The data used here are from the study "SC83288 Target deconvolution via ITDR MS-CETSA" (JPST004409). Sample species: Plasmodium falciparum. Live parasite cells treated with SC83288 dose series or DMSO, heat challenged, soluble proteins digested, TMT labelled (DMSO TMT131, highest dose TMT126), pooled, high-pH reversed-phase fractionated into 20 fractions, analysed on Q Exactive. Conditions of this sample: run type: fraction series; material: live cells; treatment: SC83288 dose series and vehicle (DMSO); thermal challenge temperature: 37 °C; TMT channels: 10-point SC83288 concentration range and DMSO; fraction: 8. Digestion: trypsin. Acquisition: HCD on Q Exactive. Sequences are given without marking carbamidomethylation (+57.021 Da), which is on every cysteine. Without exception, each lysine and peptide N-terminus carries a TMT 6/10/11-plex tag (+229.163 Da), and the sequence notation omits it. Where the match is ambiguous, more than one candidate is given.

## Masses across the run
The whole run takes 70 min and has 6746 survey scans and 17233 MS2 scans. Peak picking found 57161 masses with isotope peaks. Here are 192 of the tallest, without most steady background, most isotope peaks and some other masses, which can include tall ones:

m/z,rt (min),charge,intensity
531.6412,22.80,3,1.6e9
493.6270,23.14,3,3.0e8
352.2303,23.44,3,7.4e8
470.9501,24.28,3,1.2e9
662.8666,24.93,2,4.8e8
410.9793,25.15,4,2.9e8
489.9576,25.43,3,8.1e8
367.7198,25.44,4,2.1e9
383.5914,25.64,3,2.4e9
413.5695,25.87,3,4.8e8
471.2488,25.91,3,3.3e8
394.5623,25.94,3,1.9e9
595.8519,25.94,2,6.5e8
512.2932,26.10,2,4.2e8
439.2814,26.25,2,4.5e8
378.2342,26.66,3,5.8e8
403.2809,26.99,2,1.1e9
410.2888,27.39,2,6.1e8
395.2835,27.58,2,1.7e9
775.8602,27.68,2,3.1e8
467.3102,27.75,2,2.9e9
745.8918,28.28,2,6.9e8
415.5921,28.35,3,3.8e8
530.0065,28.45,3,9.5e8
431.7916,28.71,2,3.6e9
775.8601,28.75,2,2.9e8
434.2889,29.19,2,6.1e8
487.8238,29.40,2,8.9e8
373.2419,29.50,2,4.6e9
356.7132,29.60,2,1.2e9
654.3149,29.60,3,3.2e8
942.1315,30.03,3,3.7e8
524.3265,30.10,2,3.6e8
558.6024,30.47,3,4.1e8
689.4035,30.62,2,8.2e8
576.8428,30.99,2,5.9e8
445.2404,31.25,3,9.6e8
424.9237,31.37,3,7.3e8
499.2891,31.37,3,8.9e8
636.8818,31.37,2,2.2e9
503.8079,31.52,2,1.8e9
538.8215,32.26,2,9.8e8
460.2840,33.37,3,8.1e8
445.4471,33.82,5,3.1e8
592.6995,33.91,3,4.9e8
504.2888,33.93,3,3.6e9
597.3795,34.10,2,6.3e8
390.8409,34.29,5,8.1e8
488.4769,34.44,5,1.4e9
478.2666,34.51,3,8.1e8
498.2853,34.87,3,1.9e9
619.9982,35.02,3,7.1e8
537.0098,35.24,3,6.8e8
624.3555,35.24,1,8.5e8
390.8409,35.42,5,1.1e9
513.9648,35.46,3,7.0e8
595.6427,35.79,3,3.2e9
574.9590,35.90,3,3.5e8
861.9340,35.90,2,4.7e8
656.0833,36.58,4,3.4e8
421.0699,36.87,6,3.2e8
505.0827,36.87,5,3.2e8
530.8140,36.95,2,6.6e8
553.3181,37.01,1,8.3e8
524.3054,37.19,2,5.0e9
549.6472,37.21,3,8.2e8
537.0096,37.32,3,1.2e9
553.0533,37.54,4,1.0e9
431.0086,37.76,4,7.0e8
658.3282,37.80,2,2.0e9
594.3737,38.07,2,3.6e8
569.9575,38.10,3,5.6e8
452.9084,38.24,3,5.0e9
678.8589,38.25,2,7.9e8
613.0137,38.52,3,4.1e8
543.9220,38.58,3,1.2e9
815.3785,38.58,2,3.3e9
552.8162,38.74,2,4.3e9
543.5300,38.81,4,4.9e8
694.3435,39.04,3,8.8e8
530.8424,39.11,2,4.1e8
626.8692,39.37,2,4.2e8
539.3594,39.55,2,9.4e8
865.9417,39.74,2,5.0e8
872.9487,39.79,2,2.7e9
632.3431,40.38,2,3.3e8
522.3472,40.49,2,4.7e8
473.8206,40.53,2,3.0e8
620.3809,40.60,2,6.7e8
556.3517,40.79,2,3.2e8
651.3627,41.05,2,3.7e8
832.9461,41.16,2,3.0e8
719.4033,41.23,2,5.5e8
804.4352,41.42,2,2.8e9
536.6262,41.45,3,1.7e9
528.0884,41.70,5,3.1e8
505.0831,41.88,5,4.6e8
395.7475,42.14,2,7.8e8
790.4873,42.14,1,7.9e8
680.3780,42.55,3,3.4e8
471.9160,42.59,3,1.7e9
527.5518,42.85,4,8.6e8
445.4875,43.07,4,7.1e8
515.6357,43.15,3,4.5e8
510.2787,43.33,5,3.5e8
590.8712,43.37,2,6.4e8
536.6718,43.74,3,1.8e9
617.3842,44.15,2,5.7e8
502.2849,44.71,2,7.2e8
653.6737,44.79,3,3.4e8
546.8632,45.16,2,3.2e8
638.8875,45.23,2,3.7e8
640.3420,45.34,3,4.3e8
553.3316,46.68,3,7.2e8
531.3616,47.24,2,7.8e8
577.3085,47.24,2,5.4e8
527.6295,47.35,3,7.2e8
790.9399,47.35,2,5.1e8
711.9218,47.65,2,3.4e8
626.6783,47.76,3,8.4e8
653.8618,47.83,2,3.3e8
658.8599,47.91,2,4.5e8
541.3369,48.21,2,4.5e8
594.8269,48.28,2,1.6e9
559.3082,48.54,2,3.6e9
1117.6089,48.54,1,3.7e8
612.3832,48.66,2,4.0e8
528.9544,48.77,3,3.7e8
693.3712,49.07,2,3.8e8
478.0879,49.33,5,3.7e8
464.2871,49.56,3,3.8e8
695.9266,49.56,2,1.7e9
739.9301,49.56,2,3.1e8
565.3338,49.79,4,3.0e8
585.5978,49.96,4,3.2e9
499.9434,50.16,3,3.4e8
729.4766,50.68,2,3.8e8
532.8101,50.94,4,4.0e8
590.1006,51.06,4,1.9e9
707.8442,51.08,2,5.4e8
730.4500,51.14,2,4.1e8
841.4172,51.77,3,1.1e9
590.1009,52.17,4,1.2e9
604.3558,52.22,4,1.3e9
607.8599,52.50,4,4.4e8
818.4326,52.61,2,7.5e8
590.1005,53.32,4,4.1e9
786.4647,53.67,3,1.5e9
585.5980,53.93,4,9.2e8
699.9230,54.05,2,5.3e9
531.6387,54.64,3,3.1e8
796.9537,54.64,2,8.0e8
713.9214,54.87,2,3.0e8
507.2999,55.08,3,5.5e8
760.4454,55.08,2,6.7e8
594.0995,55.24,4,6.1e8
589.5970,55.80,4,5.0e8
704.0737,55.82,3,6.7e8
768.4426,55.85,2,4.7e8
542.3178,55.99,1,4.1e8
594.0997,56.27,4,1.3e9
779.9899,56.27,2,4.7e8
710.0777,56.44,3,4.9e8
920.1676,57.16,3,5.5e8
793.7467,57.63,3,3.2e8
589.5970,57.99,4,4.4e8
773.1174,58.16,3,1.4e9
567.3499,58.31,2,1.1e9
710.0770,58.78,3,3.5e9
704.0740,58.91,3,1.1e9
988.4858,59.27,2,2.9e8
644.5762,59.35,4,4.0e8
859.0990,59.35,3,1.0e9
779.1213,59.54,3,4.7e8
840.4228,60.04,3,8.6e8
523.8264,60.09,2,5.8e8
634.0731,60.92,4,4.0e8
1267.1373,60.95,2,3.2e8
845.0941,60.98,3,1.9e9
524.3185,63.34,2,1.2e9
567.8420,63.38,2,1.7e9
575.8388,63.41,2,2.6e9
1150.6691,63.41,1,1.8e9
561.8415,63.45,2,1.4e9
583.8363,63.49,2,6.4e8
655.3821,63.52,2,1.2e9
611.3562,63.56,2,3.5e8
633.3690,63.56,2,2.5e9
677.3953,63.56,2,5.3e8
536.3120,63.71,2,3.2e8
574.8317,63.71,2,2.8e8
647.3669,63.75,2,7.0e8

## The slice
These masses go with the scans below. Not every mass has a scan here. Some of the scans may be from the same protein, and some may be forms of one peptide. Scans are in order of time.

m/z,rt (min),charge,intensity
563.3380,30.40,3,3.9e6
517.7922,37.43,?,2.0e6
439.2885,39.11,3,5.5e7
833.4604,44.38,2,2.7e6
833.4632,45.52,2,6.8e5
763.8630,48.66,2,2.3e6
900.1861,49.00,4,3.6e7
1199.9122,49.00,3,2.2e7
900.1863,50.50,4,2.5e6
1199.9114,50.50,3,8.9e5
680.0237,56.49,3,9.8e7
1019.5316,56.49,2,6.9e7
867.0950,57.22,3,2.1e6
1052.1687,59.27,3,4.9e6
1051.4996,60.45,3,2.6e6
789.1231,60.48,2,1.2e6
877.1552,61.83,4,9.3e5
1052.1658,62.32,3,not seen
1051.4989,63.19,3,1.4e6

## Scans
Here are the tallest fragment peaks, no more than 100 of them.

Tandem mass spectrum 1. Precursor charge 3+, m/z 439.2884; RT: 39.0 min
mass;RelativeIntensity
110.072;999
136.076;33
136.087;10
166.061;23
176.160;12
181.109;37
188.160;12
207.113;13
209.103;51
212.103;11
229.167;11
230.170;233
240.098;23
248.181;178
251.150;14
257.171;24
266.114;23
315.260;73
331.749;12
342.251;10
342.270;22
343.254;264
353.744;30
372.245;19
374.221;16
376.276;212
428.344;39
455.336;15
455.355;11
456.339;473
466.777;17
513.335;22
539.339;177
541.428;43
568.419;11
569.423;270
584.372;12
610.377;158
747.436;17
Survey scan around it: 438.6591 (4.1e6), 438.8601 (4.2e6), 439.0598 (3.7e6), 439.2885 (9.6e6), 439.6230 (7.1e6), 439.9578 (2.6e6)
First choice: ILIHAYK
Match probability: 0.99
Lower-ranked matches: none close
Ions assigned: imm(H) = 110.072, imm(Y) = 136.076, HA-CO internal = 181.109, HA internal = 209.103, cleaved tag = 230.170, IH internal = 251.150, a1 = 315.260, b1 = 343.254, b4²⁺ = 353.744, y4²⁺ = 374.221, y1 = 376.276, a2 = 428.344, b2 = 456.339, y2 = 539.339, a3 = 541.428, b3 = 569.423, y3 = 610.377, y4 = 747.436

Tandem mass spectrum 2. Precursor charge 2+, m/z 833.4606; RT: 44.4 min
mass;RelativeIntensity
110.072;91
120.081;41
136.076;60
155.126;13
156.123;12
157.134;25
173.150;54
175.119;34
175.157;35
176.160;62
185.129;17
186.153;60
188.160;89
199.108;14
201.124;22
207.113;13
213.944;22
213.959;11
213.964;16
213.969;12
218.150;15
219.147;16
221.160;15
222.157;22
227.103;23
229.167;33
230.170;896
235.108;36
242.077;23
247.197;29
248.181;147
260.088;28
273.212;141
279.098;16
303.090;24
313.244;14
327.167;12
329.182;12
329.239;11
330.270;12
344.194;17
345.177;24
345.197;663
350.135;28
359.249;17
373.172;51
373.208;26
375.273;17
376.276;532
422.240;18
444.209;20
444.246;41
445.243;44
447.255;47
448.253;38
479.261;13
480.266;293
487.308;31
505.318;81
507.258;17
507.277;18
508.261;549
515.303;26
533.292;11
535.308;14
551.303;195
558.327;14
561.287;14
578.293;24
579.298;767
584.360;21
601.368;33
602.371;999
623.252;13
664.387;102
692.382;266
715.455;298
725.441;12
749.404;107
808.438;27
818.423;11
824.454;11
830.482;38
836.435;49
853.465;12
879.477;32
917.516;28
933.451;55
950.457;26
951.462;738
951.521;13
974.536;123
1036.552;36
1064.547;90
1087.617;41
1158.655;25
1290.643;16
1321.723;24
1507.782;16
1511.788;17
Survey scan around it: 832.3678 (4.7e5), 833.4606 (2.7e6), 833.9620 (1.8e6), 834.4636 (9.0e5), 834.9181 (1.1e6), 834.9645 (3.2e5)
First choice: N(deam)YAIGSDIPEK
Match probability: 0.50
Lower-ranked matches: N(deam)YALGSDIPEK (prob. 0.50)
Ions assigned for the first candidate: imm(Y) = 136.076, AI-CO internal = 157.134, AI internal = 185.129, PE-CO internal = 199.108, YA-CO internal = 207.113, PE internal = 227.103, cleaved tag = 230.170, YA internal = 235.108, GSD-H2O internal = 242.077, GSD internal = 260.088, AIGS internal = 329.182, b1 = 345.197, y1-NH3 = 359.249, IGSD internal = 373.172, y1 = 376.276, y7-NH3²⁺ = 479.261, a2 = 480.266, y2-H2O = 487.308, y2 = 505.318, b2 = 508.261, y8-H2O²⁺ = 535.308, a3 = 551.303, b3-H2O = 561.287, b3 = 579.298, y3-H2O = 584.360, y3 = 602.371, a4 = 664.387, b4 = 692.382, y4 = 715.455, b5 = 749.404, a6 = 808.438, b6-H2O = 818.423, precursor-H2O²⁺ = 824.454, y5 = 830.482, b6 = 836.435, y6 = 917.516, b7-H2O = 933.451, b7 = 951.462, y7 = 974.536, a8 = 1036.552, b8 = 1064.547, y8 = 1087.617, y9 = 1158.655, b10 = 1290.643, y10 = 1321.723

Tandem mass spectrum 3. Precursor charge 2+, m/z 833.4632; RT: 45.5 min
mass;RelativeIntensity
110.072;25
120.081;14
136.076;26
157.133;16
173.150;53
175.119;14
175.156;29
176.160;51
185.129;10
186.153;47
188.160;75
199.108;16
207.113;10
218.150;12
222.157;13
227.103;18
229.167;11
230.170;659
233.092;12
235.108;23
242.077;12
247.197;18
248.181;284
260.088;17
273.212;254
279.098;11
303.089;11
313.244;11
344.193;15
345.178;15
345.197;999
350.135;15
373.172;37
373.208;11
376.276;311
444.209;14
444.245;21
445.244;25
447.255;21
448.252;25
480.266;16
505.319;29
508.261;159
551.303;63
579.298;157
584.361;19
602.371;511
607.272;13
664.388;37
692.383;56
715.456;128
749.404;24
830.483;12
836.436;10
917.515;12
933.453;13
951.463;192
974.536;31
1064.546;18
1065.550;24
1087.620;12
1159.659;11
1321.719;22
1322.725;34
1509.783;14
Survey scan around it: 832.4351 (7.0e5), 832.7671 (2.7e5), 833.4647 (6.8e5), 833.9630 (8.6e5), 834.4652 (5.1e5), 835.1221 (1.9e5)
First choice: N(deam)YAIGSDIPEK
Match probability: 0.50
Lower-ranked matches: N(deam)YALGSDIPEK (prob. 0.50)
Ions assigned for the first candidate: imm(Y) = 136.076, AI-CO internal = 157.133, AI internal = 185.129, PE-CO internal = 199.108, YA-CO internal = 207.113, PE internal = 227.103, cleaved tag = 230.170, YA internal = 235.108, GSD-H2O internal = 242.077, GSD internal = 260.088, b1 = 345.197, IGSD internal = 373.172, y1 = 376.276, a2 = 480.266, y2 = 505.319, b2 = 508.261, a3 = 551.303, b3 = 579.298, y3-H2O = 584.361, y3 = 602.371, a4 = 664.388, b4 = 692.383, y4 = 715.456, b5 = 749.404, y5 = 830.483, b6 = 836.436, y6 = 917.515, b7-H2O = 933.453, b7 = 951.463, y7 = 974.536, b8 = 1064.546, y8 = 1087.620, y10 = 1321.719, y10 M+1 = 1322.725

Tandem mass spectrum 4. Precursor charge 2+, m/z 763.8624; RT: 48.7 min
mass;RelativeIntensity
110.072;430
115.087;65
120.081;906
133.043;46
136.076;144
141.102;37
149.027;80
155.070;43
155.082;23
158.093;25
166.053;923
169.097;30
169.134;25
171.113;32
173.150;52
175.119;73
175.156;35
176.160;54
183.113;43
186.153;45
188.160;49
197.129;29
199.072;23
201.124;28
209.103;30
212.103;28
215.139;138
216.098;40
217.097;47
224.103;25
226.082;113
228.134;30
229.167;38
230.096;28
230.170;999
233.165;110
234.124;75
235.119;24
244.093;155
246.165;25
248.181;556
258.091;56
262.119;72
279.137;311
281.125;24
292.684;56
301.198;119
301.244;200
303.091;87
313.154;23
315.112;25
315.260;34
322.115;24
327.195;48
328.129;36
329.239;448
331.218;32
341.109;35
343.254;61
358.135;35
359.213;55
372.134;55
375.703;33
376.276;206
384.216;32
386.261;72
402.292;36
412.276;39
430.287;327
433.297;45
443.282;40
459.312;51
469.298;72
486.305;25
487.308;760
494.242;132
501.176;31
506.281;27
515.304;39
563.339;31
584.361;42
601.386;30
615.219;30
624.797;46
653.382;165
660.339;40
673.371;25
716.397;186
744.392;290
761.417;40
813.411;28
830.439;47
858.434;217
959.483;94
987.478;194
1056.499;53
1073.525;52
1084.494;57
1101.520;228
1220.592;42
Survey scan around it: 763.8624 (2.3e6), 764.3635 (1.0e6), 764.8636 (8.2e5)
First choice: VTGPCNENFIM(ox)
Match probability: 0.99
Lower-ranked matches: none close
Ions assigned: imm(F) = 120.081, imm(C(cam)) = 133.043, GP internal = 155.082, y1 = 166.053, y2-CH4SO = 215.139, NE-CO internal = 216.098, NE-H2O internal = 226.082, PC-CO internal = 230.096, cleaved tag = 230.170, NF-CO internal = 234.124, NE internal = 244.093, PC internal = 258.091, NF internal = 262.119, y2 = 279.137, a1 = 301.244, GPC internal = 315.112, b1 = 329.239, NEN internal = 358.135, PCN internal = 372.134, a2 = 402.292, b2-H2O = 412.276, b2 = 430.287, a3 = 459.312, b3-H2O = 469.298, b3 = 487.308, PCNE internal = 501.176, b4 = 584.361, PCNEN internal = 615.219, a5 = 716.397, b5 = 744.392, a6 = 830.439, b6 = 858.434, a7 = 959.483, b7 = 987.478, a8 = 1073.525, b8-NH3 = 1084.494, b8 = 1101.520

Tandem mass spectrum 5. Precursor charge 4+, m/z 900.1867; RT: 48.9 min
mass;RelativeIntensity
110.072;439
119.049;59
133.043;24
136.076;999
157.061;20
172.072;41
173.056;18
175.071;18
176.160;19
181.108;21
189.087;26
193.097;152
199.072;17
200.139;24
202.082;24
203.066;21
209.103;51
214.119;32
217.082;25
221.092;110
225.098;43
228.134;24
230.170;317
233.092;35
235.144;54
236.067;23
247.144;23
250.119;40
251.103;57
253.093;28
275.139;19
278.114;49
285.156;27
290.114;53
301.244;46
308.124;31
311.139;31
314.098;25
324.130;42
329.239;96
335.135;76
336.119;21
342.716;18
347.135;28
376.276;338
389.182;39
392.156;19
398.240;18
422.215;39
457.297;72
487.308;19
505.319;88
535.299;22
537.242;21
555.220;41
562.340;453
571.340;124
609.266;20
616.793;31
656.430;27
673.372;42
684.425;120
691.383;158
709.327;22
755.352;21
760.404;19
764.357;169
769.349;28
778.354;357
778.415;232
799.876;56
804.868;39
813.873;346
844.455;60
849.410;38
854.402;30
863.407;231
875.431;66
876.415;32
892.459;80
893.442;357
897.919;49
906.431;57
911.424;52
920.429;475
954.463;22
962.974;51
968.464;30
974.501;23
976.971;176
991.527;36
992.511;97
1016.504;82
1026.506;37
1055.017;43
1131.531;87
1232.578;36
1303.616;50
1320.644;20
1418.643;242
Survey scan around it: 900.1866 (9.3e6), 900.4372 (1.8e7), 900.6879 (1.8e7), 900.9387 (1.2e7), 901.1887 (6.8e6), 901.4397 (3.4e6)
First choice: VQNLCGN(deam)DTADHAVNIVGYGNYVN(deam)SEGEK
Match probability: 0.90
Lower-ranked matches: none close
Ions assigned: imm(H) = 110.072, imm(C(cam)) = 133.043, imm(Y) = 136.076, GN internal = 172.072, GN(deam) internal = 173.056, N(deam)S-CO internal = 175.071, HA-CO internal = 181.108, DT-CO internal = 189.087, GY-CO internal = 193.097, DT-H2O internal = 199.072, NL-CO internal = 200.139, N(deam)S internal = 203.066, HA internal = 209.103, VN internal = 214.119, DT internal = 217.082, GY internal = 221.092, DH-CO internal = 225.098, NL internal = 228.134, cleaved tag = 230.170, NY-CO internal = 250.119, DH internal = 253.093, NY internal = 278.114, AVN internal = 285.156, a1 = 301.244, ADH internal = 324.130, b1 = 329.239, YGN internal = 335.135, y1 = 376.276, GYGN internal = 392.156, AVNI internal = 398.240, HAVN internal = 422.215, b2 = 457.297, y2-H2O = 487.308, y2 = 505.319, y3 = 562.340, b3 = 571.340, a4 = 656.430, y4-H2O = 673.372, b4 = 684.425, y4 = 691.383, y5-H2O = 760.404, b12-H2O²⁺ = 769.349, b12²⁺ = 778.354, y5 = 778.415, b13-H2O²⁺ = 804.868, b13²⁺ = 813.873, b5 = 844.455, b14-H2O²⁺ = 854.402, b14²⁺ = 863.407, y6-H2O = 875.431, y6-NH3 = 876.415, y6 = 893.442, b15-H2O²⁺ = 911.424, b15²⁺ = 920.429, b16-NH3²⁺ = 968.464, y7-H2O = 974.501, b16²⁺ = 976.971, y7 = 992.511, b7 = 1016.504, b17²⁺ = 1026.506, b18²⁺ = 1055.017, b8 = 1131.531, b9 = 1232.578, b10 = 1303.616, b11 = 1418.643

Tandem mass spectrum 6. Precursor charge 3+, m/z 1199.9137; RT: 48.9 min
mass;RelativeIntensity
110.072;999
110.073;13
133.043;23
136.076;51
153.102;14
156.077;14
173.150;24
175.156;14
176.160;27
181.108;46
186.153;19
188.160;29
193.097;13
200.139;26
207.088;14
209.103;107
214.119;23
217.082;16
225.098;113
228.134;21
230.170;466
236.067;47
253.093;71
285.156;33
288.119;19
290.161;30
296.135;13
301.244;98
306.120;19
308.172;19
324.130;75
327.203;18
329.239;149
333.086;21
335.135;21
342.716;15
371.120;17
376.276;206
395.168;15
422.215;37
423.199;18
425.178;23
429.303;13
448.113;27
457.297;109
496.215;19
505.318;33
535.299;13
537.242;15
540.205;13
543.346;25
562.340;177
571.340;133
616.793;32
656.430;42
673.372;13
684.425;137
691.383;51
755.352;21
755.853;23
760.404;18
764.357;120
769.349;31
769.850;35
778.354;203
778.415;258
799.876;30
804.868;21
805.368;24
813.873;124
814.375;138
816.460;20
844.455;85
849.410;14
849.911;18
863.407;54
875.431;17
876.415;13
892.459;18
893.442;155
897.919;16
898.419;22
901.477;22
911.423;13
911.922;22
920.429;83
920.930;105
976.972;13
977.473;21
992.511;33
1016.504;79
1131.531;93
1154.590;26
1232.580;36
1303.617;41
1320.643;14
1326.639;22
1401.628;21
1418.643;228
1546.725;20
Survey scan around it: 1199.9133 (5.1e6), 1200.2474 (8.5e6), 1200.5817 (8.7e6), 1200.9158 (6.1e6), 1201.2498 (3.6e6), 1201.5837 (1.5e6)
The same neutral mass as scan 5, in a different charge state and at about the same time. The peaks in common include that scan's b16²⁺, y1, y2, y3, y4, y5, y6 and y7.
First choice: VQNLCGN(deam)DTADHAVNIVGYGNYVN(deam)SEGEK
Match probability: 0.95
Lower-ranked matches: none close
Ions assigned: imm(H) = 110.072, imm(C(cam)) = 133.043, imm(Y) = 136.076, HA-CO internal = 181.108, NL-CO internal = 200.139, HA internal = 209.103, VN internal = 214.119, DT internal = 217.082, DH-CO internal = 225.098, NL internal = 228.134, cleaved tag = 230.170, DH internal = 253.093, AVN internal = 285.156, DTA internal = 288.119, a1 = 301.244, HAV internal = 308.172, ADH internal = 324.130, VNI internal = 327.203, b1 = 329.239, CGN(deam) internal = 333.086, YGN internal = 335.135, y1 = 376.276, ADHA internal = 395.168, HAVN internal = 422.215, DHAV internal = 423.199, TADH internal = 425.178, a2 = 429.303, CGN(deam)D internal = 448.113, b2 = 457.297, y2 = 505.318, a3 = 543.346, y3 = 562.340, b3 = 571.340, a4 = 656.430, y4-H2O = 673.372, b4 = 684.425, y4 = 691.383, y5-H2O = 760.404, b12-H2O²⁺ = 769.349, b12-H2O²⁺ M+1 = 769.850, b12²⁺ = 778.354, y5 = 778.415, b13-H2O²⁺ = 804.868, b13-NH3²⁺ = 805.368, b13²⁺ = 813.873, b13²⁺ M+1 = 814.375, a5 = 816.460, b5 = 844.455, b14²⁺ = 863.407, y6-H2O = 875.431, y6-NH3 = 876.415, y6 = 893.442, b6 = 901.477, b15-H2O²⁺ = 911.423, b15-NH3²⁺ = 911.922, b15²⁺ = 920.429, b15²⁺ M+1 = 920.930, b16²⁺ = 976.972, b16²⁺ M+1 = 977.473, y7 = 992.511, b7 = 1016.504, b8 = 1131.531, b9 = 1232.580, b10 = 1303.617, y10 = 1326.639, b11-NH3 = 1401.628, b11 = 1418.643, y12 = 1546.725

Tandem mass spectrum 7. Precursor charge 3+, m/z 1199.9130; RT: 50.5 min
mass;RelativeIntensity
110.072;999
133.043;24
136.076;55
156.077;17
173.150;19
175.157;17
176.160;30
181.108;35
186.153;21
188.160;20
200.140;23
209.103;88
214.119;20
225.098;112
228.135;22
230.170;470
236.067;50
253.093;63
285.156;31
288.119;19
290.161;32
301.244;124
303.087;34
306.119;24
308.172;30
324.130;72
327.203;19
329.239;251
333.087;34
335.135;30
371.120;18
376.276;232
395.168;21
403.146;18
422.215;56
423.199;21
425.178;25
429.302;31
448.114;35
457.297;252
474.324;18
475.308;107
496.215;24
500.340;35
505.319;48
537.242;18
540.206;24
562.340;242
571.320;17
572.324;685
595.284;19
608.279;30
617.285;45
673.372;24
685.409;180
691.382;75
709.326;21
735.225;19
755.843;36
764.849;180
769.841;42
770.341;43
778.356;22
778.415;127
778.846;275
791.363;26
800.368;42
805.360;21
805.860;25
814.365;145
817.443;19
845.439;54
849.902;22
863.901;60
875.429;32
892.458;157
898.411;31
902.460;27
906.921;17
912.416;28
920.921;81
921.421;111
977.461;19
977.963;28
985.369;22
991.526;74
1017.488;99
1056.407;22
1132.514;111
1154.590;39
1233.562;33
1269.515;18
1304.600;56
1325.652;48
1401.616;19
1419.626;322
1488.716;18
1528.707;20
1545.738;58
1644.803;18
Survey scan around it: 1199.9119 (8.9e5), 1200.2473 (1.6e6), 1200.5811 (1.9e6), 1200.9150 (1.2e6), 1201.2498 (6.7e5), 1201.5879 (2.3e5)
The same neutral mass as scan 5, in a different charge state, but 2 min later. A modification may sit on another residue here, which would move the fragments between the two sites. Shared peaks include that scan's b1, b2, y1, y2, y3, y4 and y5.
First choice: VQN(deam)LCGN(deam)DTADHAVNIVGYGNYVNSEGEK
Match probability: 0.98
Lower-ranked matches: none close
Ions assigned: imm(H) = 110.072, imm(C(cam)) = 133.043, imm(Y) = 136.076, HA-CO internal = 181.108, NI-CO internal = 200.140, HA internal = 209.103, VN internal = 214.119, DH-CO internal = 225.098, NI internal = 228.135, cleaved tag = 230.170, DH internal = 253.093, AVN internal = 285.156, DTA internal = 288.119, a1 = 301.244, HAV internal = 308.172, ADH internal = 324.130, VNI internal = 327.203, b1 = 329.239, CGN(deam) internal = 333.087, YGN internal = 335.135, y1 = 376.276, ADHA internal = 395.168, N(deam)DTA internal = 403.146, HAVN internal = 422.215, DHAV internal = 423.199, TADH internal = 425.178, a2 = 429.302, CGN(deam)D internal = 448.114, b2 = 457.297, y2 = 505.319, y3 = 562.340, b3 = 572.324, y4-H2O = 673.372, b4 = 685.409, y4 = 691.382, b12-H2O²⁺ = 769.841, b12-H2O²⁺ M+1 = 770.341, y5 = 778.415, b12²⁺ = 778.846, b13-H2O²⁺ = 805.360, b13-H2O²⁺ M+1 = 805.860, b13²⁺ = 814.365, a5 = 817.443, b5 = 845.439, b14²⁺ = 863.901, y6-NH3 = 875.429, y6 = 892.458, b6 = 902.460, b15-NH3²⁺ = 912.416, b15²⁺ = 920.921, b15²⁺ M+1 = 921.421, b16²⁺ = 977.461, b16²⁺ M+1 = 977.963, y7 = 991.526, b7 = 1017.488, b8 = 1132.514, y8 = 1154.590, b9 = 1233.562, b10 = 1304.600, y10 = 1325.652, b11-H2O = 1401.616, b11 = 1419.626, y11 = 1488.716, y12-NH3 = 1528.707, y12 = 1545.738, y13 = 1644.803

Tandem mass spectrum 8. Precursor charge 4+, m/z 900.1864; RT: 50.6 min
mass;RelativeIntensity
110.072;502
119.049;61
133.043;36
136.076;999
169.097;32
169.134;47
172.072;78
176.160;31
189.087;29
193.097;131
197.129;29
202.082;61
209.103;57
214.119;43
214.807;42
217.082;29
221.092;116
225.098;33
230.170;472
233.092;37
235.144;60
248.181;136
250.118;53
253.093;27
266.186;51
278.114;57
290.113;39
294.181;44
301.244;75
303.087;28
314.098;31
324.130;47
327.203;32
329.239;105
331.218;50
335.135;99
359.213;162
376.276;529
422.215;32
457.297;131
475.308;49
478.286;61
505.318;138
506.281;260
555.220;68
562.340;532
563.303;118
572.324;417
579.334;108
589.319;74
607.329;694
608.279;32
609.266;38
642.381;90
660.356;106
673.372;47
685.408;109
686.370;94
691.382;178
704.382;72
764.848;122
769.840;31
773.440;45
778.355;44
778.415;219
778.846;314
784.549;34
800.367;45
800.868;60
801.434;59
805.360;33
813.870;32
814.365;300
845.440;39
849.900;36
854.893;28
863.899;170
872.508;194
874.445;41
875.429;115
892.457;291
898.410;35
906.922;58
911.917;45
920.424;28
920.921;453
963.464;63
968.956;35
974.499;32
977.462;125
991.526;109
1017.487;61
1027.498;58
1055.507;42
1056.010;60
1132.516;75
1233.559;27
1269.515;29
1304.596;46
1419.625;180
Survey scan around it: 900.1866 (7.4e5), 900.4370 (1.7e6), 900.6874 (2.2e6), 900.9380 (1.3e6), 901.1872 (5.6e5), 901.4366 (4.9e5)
The same neutral mass as scan 7, at another charge and at about the same time. Recurring here: scan 7's b16²⁺, y1, y2, y3, y4, y5, y6 and y7.
First choice: VQN(deam)LCGN(deam)DTADHAVNIVGYGNYVNSEGEK
Match probability: 0.98
Lower-ranked matches: none close
Ions assigned: imm(H) = 110.072, imm(C(cam)) = 133.043, imm(Y) = 136.076, GN internal = 172.072, DT-CO internal = 189.087, GY-CO internal = 193.097, NS internal = 202.082, HA internal = 209.103, VN internal = 214.119, DT internal = 217.082, GY internal = 221.092, DH-CO internal = 225.098, cleaved tag = 230.170, NY-CO internal = 250.118, DH internal = 253.093, NY internal = 278.114, a1 = 301.244, ADH internal = 324.130, VNI internal = 327.203, b1 = 329.239, YGN internal = 335.135, y1 = 376.276, HAVN internal = 422.215, b2 = 457.297, y2 = 505.318, y3 = 562.340, b3 = 572.324, y4-H2O = 673.372, b4 = 685.408, y4 = 691.382, b12-H2O²⁺ = 769.840, y5 = 778.415, b12²⁺ = 778.846, b13-H2O²⁺ = 805.360, b13²⁺ = 814.365, b5 = 845.440, b14-H2O²⁺ = 854.893, b14²⁺ = 863.899, y6-H2O = 874.445, y6-NH3 = 875.429, y6 = 892.457, b15-H2O²⁺ = 911.917, b15²⁺ = 920.921, b16-NH3²⁺ = 968.956, y7-NH3 = 974.499, b16²⁺ = 977.462, y7 = 991.526, b7 = 1017.487, b18²⁺ = 1055.507, b18²⁺ M+1 = 1056.010, b8 = 1132.516, b9 = 1233.559, b10 = 1304.596, b11 = 1419.625

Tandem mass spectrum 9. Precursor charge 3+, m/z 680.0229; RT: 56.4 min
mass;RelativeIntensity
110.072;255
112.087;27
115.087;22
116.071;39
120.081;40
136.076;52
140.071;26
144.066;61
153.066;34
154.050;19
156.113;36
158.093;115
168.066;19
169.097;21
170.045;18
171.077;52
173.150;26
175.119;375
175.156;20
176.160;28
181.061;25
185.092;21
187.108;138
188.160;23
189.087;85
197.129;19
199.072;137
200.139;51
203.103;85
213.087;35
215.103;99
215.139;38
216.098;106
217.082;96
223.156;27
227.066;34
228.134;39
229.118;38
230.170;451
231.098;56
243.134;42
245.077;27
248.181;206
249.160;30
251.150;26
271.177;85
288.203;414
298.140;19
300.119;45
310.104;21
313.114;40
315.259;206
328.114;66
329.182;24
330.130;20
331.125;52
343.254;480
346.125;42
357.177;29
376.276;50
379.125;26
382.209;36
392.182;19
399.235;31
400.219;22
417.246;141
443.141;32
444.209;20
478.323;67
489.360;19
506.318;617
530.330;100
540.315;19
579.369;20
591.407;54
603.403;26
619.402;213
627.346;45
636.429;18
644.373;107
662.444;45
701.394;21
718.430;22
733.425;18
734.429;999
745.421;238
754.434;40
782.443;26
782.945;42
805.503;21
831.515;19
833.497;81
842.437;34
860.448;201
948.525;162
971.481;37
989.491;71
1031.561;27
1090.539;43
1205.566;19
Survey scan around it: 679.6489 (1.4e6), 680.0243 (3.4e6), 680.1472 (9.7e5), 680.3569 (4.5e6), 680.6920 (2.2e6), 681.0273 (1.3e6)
First choice: IYIDVDTEDTNIELR
Match probability: 0.99
Lower-ranked matches: none close
Ions assigned: imm(R-NH3) = 112.087, imm(Y) = 136.076, y1-NH3 = 158.093, y1 = 175.119, DV-CO internal = 187.108, DT-CO internal = 189.087, DT-H2O internal = 199.072, NI-CO internal = 200.139, TE-CO internal = 203.103, TE-H2O internal = 213.087, DV internal = 215.103, IE-CO internal = 215.139, TN internal = 216.098, DT internal = 217.082, ED-H2O internal = 227.066, NI internal = 228.134, ID internal = 229.118, cleaved tag = 230.170, TE internal = 231.098, IE internal = 243.134, ED internal = 245.077, y2-NH3 = 271.177, y2 = 288.203, DTN-H2O internal = 313.114, a1 = 315.259, DTE-H2O internal = 328.114, TNI internal = 329.182, DVD internal = 330.130, DTN internal = 331.125, b1 = 343.254, DTE internal = 346.125, NIE internal = 357.177, YID internal = 392.182, y3-H2O = 399.235, y3-NH3 = 400.219, y3 = 417.246, DTNI internal = 444.209, a2 = 478.323, b2 = 506.318, y4 = 530.330, a3 = 591.407, b3 = 619.402, y5-NH3 = 627.346, y5 = 644.373, b4 = 734.429, y6 = 745.421, a5 = 805.503, b5 = 833.497, y7-H2O = 842.437, y7 = 860.448, b6 = 948.525, y8-H2O = 971.481, y8 = 989.491, b7-H2O = 1031.561, y9 = 1090.539, y10 = 1205.566

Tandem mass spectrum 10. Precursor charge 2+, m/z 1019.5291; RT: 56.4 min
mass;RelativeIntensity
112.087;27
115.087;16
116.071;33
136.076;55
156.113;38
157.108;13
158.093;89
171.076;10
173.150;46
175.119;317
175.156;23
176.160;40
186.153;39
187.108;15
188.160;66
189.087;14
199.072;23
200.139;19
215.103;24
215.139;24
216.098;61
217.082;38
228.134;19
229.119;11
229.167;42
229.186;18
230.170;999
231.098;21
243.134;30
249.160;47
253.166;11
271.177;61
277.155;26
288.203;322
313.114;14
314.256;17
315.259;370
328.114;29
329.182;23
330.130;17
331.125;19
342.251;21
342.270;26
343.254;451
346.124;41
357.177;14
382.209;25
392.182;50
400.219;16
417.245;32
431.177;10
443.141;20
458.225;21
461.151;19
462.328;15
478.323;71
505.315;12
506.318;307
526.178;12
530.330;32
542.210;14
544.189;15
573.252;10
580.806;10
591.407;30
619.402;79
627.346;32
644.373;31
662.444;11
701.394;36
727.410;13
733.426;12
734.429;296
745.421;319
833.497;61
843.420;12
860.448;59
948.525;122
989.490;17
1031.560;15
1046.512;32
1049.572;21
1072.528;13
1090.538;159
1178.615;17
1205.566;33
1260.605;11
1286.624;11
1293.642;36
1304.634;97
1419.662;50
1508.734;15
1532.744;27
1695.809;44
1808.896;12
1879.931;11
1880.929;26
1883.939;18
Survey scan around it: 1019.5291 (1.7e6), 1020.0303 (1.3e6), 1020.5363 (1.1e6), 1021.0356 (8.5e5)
The same neutral mass as scan 9, in a different charge state and at about the same time. Recurring here: that scan's y3, y4, y5, y6, y7, y8, y9 and y10.
First choice: IYIDVDTEDTNIELR
Match probability: 0.99
Lower-ranked matches: none close
Ions assigned: imm(R-NH3) = 112.087, imm(Y) = 136.076, y1-H2O = 157.108, y1-NH3 = 158.093, y1 = 175.119, DV-CO internal = 187.108, DT-CO internal = 189.087, DT-H2O internal = 199.072, NI-CO internal = 200.139, DV internal = 215.103, IE-CO internal = 215.139, TN internal = 216.098, DT internal = 217.082, NI internal = 228.134, ID internal = 229.119, cleaved tag = 230.170, TE internal = 231.098, IE internal = 243.134, YI-CO internal = 249.160, y2-NH3 = 271.177, YI internal = 277.155, y2 = 288.203, DTN-H2O internal = 313.114, a1 = 315.259, DTE-H2O internal = 328.114, TNI internal = 329.182, DVD internal = 330.130, DTN internal = 331.125, b1 = 343.254, DTE internal = 346.124, NIE internal = 357.177, YID internal = 392.182, y3-NH3 = 400.219, y3 = 417.245, DVDT internal = 431.177, TNIE internal = 458.225, DTED internal = 461.151, a2 = 478.323, b2 = 506.318, y4 = 530.330, a3 = 591.407, b3 = 619.402, y5-NH3 = 627.346, y5 = 644.373, y6-H2O = 727.410, b4 = 734.429, y6 = 745.421, b5 = 833.497, y7-NH3 = 843.420, y7 = 860.448, b6 = 948.525, y8 = 989.490, b7-H2O = 1031.560, b7 = 1049.572, y9-H2O = 1072.528, y9 = 1090.538, b8 = 1178.615, y10 = 1205.566, y11-H2O = 1286.624, b9 = 1293.642, y11 = 1304.634, y12 = 1419.662, b11 = 1508.734, y13 = 1532.744, y14 = 1695.809

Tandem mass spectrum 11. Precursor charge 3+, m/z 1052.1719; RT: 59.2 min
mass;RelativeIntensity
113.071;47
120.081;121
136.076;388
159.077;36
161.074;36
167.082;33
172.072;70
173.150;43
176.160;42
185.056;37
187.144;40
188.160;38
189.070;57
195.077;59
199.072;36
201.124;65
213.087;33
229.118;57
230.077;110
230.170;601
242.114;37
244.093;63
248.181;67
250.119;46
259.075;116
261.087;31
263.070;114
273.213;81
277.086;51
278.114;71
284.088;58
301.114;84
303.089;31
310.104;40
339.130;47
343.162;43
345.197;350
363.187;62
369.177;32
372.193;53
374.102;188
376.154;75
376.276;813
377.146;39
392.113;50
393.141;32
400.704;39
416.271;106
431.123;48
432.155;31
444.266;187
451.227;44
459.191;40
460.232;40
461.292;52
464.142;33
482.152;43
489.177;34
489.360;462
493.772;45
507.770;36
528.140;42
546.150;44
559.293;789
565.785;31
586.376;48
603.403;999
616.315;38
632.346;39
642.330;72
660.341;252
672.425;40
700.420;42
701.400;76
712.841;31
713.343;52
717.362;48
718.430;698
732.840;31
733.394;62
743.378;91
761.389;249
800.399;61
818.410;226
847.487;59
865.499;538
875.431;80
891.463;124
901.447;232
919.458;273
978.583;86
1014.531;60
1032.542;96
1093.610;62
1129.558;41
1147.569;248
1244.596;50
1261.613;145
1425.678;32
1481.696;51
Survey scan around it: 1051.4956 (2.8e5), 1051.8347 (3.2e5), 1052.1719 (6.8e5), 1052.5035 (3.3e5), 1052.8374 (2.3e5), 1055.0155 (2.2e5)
First choice: DVDTTGTLDNYGM(ox)GNEMDIFN(deam)NLK with an M+2 precursor
Match probability: 0.90
Lower-ranked matches: none close
Ions assigned: imm(F) = 120.081, imm(Y) = 136.076, TG internal = 159.077, GN internal = 172.072, LD-CO internal = 201.124, LD internal = 229.118, DN internal = 230.077, cleaved tag = 230.170, NE internal = 244.093, NY-CO internal = 250.119, NY internal = 278.114, GNE internal = 301.114, LDN internal = 343.162, b1 = 345.197, y1 = 376.276, FN(deam)N internal = 377.146, DNY internal = 393.141, a2 = 416.271, GNEM internal = 432.155, b2 = 444.266, y2 = 489.360, b3 = 559.293, y3-NH3 = 586.376, y3 = 603.403, a4 = 632.346, b4-H2O = 642.330, b4 = 660.341, y4-H2O = 700.420, y4-NH3 = 701.400, y4 = 718.430, a5 = 733.394, b5-H2O = 743.378, b5 = 761.389, b6-H2O = 800.399, b6 = 818.410, y5 = 865.499, a7 = 891.463, b7-H2O = 901.447, b7 = 919.458, y6 = 978.583, b8-H2O = 1014.531, b8 = 1032.542, y7 = 1093.610, b9-H2O = 1129.558, b9 = 1147.569, b10-NH3 = 1244.596, b10 = 1261.613, b12 = 1481.696

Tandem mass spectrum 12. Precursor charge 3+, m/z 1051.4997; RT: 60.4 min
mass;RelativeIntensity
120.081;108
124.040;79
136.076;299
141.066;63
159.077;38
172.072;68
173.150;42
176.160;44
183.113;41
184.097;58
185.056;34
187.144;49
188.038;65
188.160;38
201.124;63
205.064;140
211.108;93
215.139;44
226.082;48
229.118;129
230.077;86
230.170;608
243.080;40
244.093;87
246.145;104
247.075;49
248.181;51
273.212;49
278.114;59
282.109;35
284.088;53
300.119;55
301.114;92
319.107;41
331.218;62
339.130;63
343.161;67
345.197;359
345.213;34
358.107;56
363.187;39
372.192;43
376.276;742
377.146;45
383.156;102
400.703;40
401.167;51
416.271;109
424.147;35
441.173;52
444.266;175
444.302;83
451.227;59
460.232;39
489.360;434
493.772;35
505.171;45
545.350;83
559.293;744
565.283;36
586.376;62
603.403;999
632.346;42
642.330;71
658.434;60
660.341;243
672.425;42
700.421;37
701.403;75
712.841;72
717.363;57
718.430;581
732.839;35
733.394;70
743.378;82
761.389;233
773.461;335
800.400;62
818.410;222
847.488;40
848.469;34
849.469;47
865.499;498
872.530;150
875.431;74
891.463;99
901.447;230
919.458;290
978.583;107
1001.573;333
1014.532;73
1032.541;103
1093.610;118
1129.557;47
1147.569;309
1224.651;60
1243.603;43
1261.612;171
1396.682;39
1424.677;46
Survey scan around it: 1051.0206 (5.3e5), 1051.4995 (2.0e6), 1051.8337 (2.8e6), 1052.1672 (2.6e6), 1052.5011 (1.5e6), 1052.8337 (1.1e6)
First choice: DVDTTGTLDNYGM(ox)GNEMDIFN(deam)NLK
Match probability: 0.90
Lower-ranked matches: DVDTTGTLDNYGMGNEM(ox)DIFN(deam)NLK (prob. 0.05)
Ions assigned for the first candidate: imm(F) = 120.081, imm(Y) = 136.076, TG-H2O internal = 141.066, TG internal = 159.077, GN internal = 172.072, TL-CO internal = 187.144, LD-CO internal = 201.124, GM(ox) internal = 205.064, TL internal = 215.139, NE-H2O internal = 226.082, LD internal = 229.118, DN internal = 230.077, cleaved tag = 230.170, NE internal = 244.093, MD internal = 247.075, NY internal = 278.114, GNE internal = 301.114, M(ox)GN internal = 319.107, LDN internal = 343.161, b1 = 345.197, y1 = 376.276, FN(deam)N internal = 377.146, a2 = 416.271, b2 = 444.266, y2 = 489.360, b3 = 559.293, y3-NH3 = 586.376, y3 = 603.403, a4 = 632.346, b4-H2O = 642.330, b4 = 660.341, y4-H2O = 700.421, y4-NH3 = 701.403, y4 = 718.430, a5 = 733.394, b5-H2O = 743.378, b5 = 761.389, b6-H2O = 800.400, b6 = 818.410, y5-NH3 = 848.469, y5 = 865.499, a7 = 891.463, b7-H2O = 901.447, b7 = 919.458, y6 = 978.583, b8-H2O = 1014.532, b8 = 1032.541, y7 = 1093.610, b9-H2O = 1129.557, b9 = 1147.569, y8 = 1224.651, b10-H2O = 1243.603, b10 = 1261.612, a11 = 1396.682, b11 = 1424.677

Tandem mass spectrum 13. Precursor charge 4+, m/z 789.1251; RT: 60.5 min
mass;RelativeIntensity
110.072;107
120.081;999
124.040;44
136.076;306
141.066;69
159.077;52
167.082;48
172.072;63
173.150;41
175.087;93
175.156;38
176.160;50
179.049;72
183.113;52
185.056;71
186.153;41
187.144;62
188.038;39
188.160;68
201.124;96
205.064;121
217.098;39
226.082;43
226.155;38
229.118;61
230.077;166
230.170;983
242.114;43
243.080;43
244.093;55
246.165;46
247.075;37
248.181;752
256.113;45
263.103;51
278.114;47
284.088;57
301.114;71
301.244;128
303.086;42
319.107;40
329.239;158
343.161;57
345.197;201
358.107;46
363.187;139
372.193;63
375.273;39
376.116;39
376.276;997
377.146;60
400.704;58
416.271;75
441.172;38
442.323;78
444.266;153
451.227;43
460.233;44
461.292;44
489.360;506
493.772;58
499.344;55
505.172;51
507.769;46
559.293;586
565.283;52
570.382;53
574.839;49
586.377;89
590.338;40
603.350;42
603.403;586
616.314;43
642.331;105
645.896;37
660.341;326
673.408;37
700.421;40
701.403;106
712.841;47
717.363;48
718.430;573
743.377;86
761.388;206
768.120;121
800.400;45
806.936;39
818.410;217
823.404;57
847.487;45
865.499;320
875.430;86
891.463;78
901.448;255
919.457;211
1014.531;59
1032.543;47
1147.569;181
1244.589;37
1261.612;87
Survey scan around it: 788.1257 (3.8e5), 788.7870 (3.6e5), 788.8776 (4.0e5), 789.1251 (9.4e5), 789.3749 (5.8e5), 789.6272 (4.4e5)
First choice: DVDTTGTLDNYGM(ox)GNEMDIFN(deam)NLK with an M+1 precursor
Match probability: 0.65
Lower-ranked matches: DVDTTGTLDNYGMGN(deam)EM(ox)DIFN(deam)NLK (prob. 0.10); DVDTTGTLDNYGM(ox)GN(deam)EMDIFN(deam)NLK (prob. 0.10)
Ions assigned for the first candidate: imm(F) = 120.081, imm(Y) = 136.076, TG-H2O internal = 141.066, TG internal = 159.077, GN internal = 172.072, LD-CO internal = 201.124, GM(ox) internal = 205.064, NE-H2O internal = 226.082, LD internal = 229.118, DN internal = 230.077, cleaved tag = 230.170, NE internal = 244.093, MD internal = 247.075, FN(deam) internal = 263.103, NY internal = 278.114, GNE internal = 301.114, M(ox)GN internal = 319.107, LDN internal = 343.161, b1 = 345.197, EMD-H2O internal = 358.107, EMD internal = 376.116, y1 = 376.276, FN(deam)N internal = 377.146, a2 = 416.271, b2 = 444.266, y2 = 489.360, b3 = 559.293, y3-NH3 = 586.377, y3 = 603.403, b4-H2O = 642.331, b4 = 660.341, y4-H2O = 700.421, y4-NH3 = 701.403, y4 = 718.430, b5-H2O = 743.377, b5 = 761.388, b6-H2O = 800.400, b6 = 818.410, y5 = 865.499, a7 = 891.463, b7-H2O = 901.448, b7 = 919.457, b8-H2O = 1014.531, b8 = 1032.543, b9 = 1147.569, b10-NH3 = 1244.589, b10 = 1261.612

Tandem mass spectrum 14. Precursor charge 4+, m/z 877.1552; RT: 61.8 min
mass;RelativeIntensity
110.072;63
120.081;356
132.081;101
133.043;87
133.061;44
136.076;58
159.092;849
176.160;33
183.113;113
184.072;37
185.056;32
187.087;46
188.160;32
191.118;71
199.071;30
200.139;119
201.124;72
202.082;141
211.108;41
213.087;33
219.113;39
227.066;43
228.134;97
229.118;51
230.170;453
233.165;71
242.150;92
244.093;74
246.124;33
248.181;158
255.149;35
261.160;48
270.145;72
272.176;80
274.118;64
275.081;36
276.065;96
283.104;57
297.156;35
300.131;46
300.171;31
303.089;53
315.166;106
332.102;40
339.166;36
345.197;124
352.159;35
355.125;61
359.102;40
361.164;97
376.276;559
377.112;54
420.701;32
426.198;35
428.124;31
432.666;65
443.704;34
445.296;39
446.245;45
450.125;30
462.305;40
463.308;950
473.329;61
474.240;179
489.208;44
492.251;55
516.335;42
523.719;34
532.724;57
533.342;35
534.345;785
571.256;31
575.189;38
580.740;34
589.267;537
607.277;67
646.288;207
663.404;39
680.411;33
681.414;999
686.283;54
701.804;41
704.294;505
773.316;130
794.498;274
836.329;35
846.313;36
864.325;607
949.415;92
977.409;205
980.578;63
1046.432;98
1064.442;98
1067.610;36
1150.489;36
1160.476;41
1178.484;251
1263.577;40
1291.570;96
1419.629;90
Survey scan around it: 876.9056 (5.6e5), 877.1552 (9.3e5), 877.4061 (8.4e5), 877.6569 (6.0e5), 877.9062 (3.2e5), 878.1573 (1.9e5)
First choice: DEN(deam)NCISNLQVEDQGNCDTSWIFASK with an M+2 precursor
Match probability: 0.90
Lower-ranked matches: none close
Ions assigned: imm(F) = 120.081, imm(C(cam)) = 133.043, imm(W) = 159.092, IS-H2O internal = 183.113, SN-H2O internal = 184.072, FA-CO internal = 191.118, NL-CO internal = 200.139, IS internal = 201.124, SN internal = 202.082, VE-H2O internal = 211.108, FA internal = 219.113, NL internal = 228.134, VE internal = 229.118, cleaved tag = 230.170, IF-CO internal = 233.165, LQ internal = 242.150, DQ internal = 244.093, SW-CO internal = 246.124, IF internal = 261.160, WI-CO internal = 272.176, SW internal = 274.118, NC internal = 275.081, CD internal = 276.065, ISN-H2O internal = 297.156, QGN internal = 300.131, WI internal = 300.171, ISN internal = 315.166, GNC internal = 332.102, b1 = 345.197, CDT-H2O internal = 359.102, y1 = 376.276, CDT internal = 377.112, y2-H2O = 445.296, a2 = 446.245, y2 = 463.308, b2 = 474.240, y3-H2O = 516.335, y3 = 534.345, b3-H2O = 571.256, b3 = 589.267, y4-H2O = 663.404, y4 = 681.414, b4-NH3 = 686.283, y5 = 794.498, b5-NH3 = 846.313, y6 = 980.578, b7-NH3 = 1046.432, y7 = 1067.610, b8-NH3 = 1160.476

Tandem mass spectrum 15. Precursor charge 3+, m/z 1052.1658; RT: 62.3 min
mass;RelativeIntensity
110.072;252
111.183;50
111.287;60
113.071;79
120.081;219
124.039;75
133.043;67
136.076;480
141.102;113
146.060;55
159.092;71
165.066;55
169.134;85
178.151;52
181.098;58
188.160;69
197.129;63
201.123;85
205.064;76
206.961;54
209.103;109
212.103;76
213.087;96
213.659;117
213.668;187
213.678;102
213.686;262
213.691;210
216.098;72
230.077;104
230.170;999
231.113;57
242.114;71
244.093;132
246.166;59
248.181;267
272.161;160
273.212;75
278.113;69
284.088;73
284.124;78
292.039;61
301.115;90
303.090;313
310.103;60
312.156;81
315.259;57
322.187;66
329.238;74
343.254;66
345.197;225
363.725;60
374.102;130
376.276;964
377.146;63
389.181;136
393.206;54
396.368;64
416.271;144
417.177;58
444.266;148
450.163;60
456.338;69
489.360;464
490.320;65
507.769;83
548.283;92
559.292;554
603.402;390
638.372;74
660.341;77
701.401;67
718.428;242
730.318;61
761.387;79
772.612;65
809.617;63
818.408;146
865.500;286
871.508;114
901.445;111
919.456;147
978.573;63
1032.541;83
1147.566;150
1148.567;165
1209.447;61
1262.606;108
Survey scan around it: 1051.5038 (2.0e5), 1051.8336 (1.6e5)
First choice: DVDTTGTLDNYGM(ox)GNEMDIFN(deam)NLK with an M+2 precursor
Match probability: 0.85
Lower-ranked matches: none close
Ions assigned: imm(F) = 120.081, imm(Y) = 136.076, GM(ox) internal = 205.064, NE-CO internal = 216.098, DN internal = 230.077, cleaved tag = 230.170, NE internal = 244.093, GTL internal = 272.161, NY internal = 278.113, GNE internal = 301.115, b1 = 345.197, y1 = 376.276, FN(deam)N internal = 377.146, a2 = 416.271, b2 = 444.266, DNYG internal = 450.163, y2 = 489.360, b3 = 559.292, y3 = 603.402, b4 = 660.341, y4-NH3 = 701.401, y4 = 718.428, b5 = 761.387, b6 = 818.408, y5 = 865.500, b7-H2O = 901.445, b7 = 919.456, y6 = 978.573, b8 = 1032.541, b9 = 1147.566, b9 M+1 = 1148.567

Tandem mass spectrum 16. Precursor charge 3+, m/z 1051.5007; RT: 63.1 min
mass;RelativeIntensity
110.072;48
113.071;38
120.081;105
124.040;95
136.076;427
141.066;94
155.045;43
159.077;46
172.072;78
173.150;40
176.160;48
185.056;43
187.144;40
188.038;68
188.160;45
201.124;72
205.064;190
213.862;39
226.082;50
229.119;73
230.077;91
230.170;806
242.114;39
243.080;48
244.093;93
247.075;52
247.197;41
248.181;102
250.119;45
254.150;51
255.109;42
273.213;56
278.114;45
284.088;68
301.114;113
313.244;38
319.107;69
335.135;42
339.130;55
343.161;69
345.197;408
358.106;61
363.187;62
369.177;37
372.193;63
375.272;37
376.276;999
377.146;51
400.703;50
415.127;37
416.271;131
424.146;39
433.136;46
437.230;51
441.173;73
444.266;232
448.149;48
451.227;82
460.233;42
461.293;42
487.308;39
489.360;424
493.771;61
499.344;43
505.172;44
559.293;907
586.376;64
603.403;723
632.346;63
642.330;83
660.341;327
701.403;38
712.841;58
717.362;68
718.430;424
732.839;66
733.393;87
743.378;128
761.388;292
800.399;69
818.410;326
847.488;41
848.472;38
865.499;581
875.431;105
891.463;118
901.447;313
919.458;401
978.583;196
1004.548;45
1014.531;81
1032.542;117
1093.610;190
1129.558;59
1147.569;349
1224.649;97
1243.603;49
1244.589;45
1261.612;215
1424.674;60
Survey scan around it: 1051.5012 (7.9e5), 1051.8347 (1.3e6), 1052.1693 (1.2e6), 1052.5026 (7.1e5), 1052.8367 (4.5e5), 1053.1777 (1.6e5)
The same precursor as scan 12, but 3 min later. Recurring here: scan 12's y1, y2, y3, y4, y5, y6, y7 and y8.
First choice: DVDTTGTLDNYGM(ox)GNEMDIFN(deam)NLK
Match probability: 0.90
Lower-ranked matches: DVDTTGTLDNYGMGNEM(ox)DIFN(deam)NLK (prob. 0.05)
Ions assigned for the first candidate: imm(F) = 120.081, imm(Y) = 136.076, TG-H2O internal = 141.066, TG internal = 159.077, GN internal = 172.072, LD-CO internal = 201.124, GM(ox) internal = 205.064, NE-H2O internal = 226.082, LD internal = 229.119, DN internal = 230.077, cleaved tag = 230.170, NE internal = 244.093, MD internal = 247.075, NY-CO internal = 250.119, NY internal = 278.114, GNE internal = 301.114, M(ox)GN internal = 319.107, NYG internal = 335.135, LDN internal = 343.161, b1 = 345.197, y1 = 376.276, FN(deam)N internal = 377.146, a2 = 416.271, b2 = 444.266, M(ox)GNE internal = 448.149, y2 = 489.360, b3 = 559.293, y3-NH3 = 586.376, y3 = 603.403, a4 = 632.346, b4-H2O = 642.330, b4 = 660.341, y4-NH3 = 701.403, y4 = 718.430, a5 = 733.393, b5-H2O = 743.378, b5 = 761.388, b6-H2O = 800.399, b6 = 818.410, y5-NH3 = 848.472, y5 = 865.499, a7 = 891.463, b7-H2O = 901.447, b7 = 919.458, y6 = 978.583, a8 = 1004.548, b8-H2O = 1014.531, b8 = 1032.542, y7 = 1093.610, b9-H2O = 1129.558, b9 = 1147.569, y8 = 1224.649, b10-H2O = 1243.603, b10-NH3 = 1244.589, b10 = 1261.612, b11 = 1424.674

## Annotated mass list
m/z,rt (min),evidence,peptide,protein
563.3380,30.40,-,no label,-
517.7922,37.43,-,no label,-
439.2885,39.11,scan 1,ILIHAYK,SERA5
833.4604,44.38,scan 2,N(deam)YAIGSDIPEK (I or L uncertain),SERA5
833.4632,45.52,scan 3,N(deam)YAIGSDIPEK (I or L uncertain),SERA5
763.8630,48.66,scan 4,VTGPCNENFIM(ox),SERA5
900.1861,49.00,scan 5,VQNLCGN(deam)DTADHAVNIVGYGNYVN(deam)SEGEK,a variant or close relative of SERA5
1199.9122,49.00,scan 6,VQNLCGN(deam)DTADHAVNIVGYGNYVN(deam)SEGEK,a variant or close relative of SERA5
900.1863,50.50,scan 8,VQN(deam)LCGN(deam)DTADHAVNIVGYGNYVNSEGEK,a variant or close relative of SERA5
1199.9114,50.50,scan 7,VQN(deam)LCGN(deam)DTADHAVNIVGYGNYVNSEGEK,a variant or close relative of SERA5
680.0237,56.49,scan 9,IYIDVDTEDTNIELR,SERA5
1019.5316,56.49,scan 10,IYIDVDTEDTNIELR,SERA5
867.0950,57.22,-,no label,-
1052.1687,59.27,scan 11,DVDTTGTLDNYGM(ox)GNEMDIFN(deam)NLK with an M+2 precursor,SERA5
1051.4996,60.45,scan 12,DVDTTGTLDNYGM(ox)GNEMDIFN(deam)NLK (site uncertain),SERA5
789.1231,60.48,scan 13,DVDTTGTLDNYGM(ox)GNEMDIFN(deam)NLK with an M+1 precursor (modification uncertain),SERA5
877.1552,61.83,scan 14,DEN(deam)NCISNLQVEDQGNCDTSWIFASK with an M+2 precursor,SERA5
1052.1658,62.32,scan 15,DVDTTGTLDNYGM(ox)GNEMDIFN(deam)NLK with an M+2 precursor,SERA5
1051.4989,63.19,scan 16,DVDTTGTLDNYGM(ox)GNEMDIFN(deam)NLK (site uncertain),SERA5

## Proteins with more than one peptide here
- Scans 1, 2, 3, 4, 5, 6, 7, 8, 9, 10, 11, 12, 13, 14, 15 and 16: 7 peptides of Serine-repeat antigen protein 5 (SERA5, Q9TY95) or of its close relatives.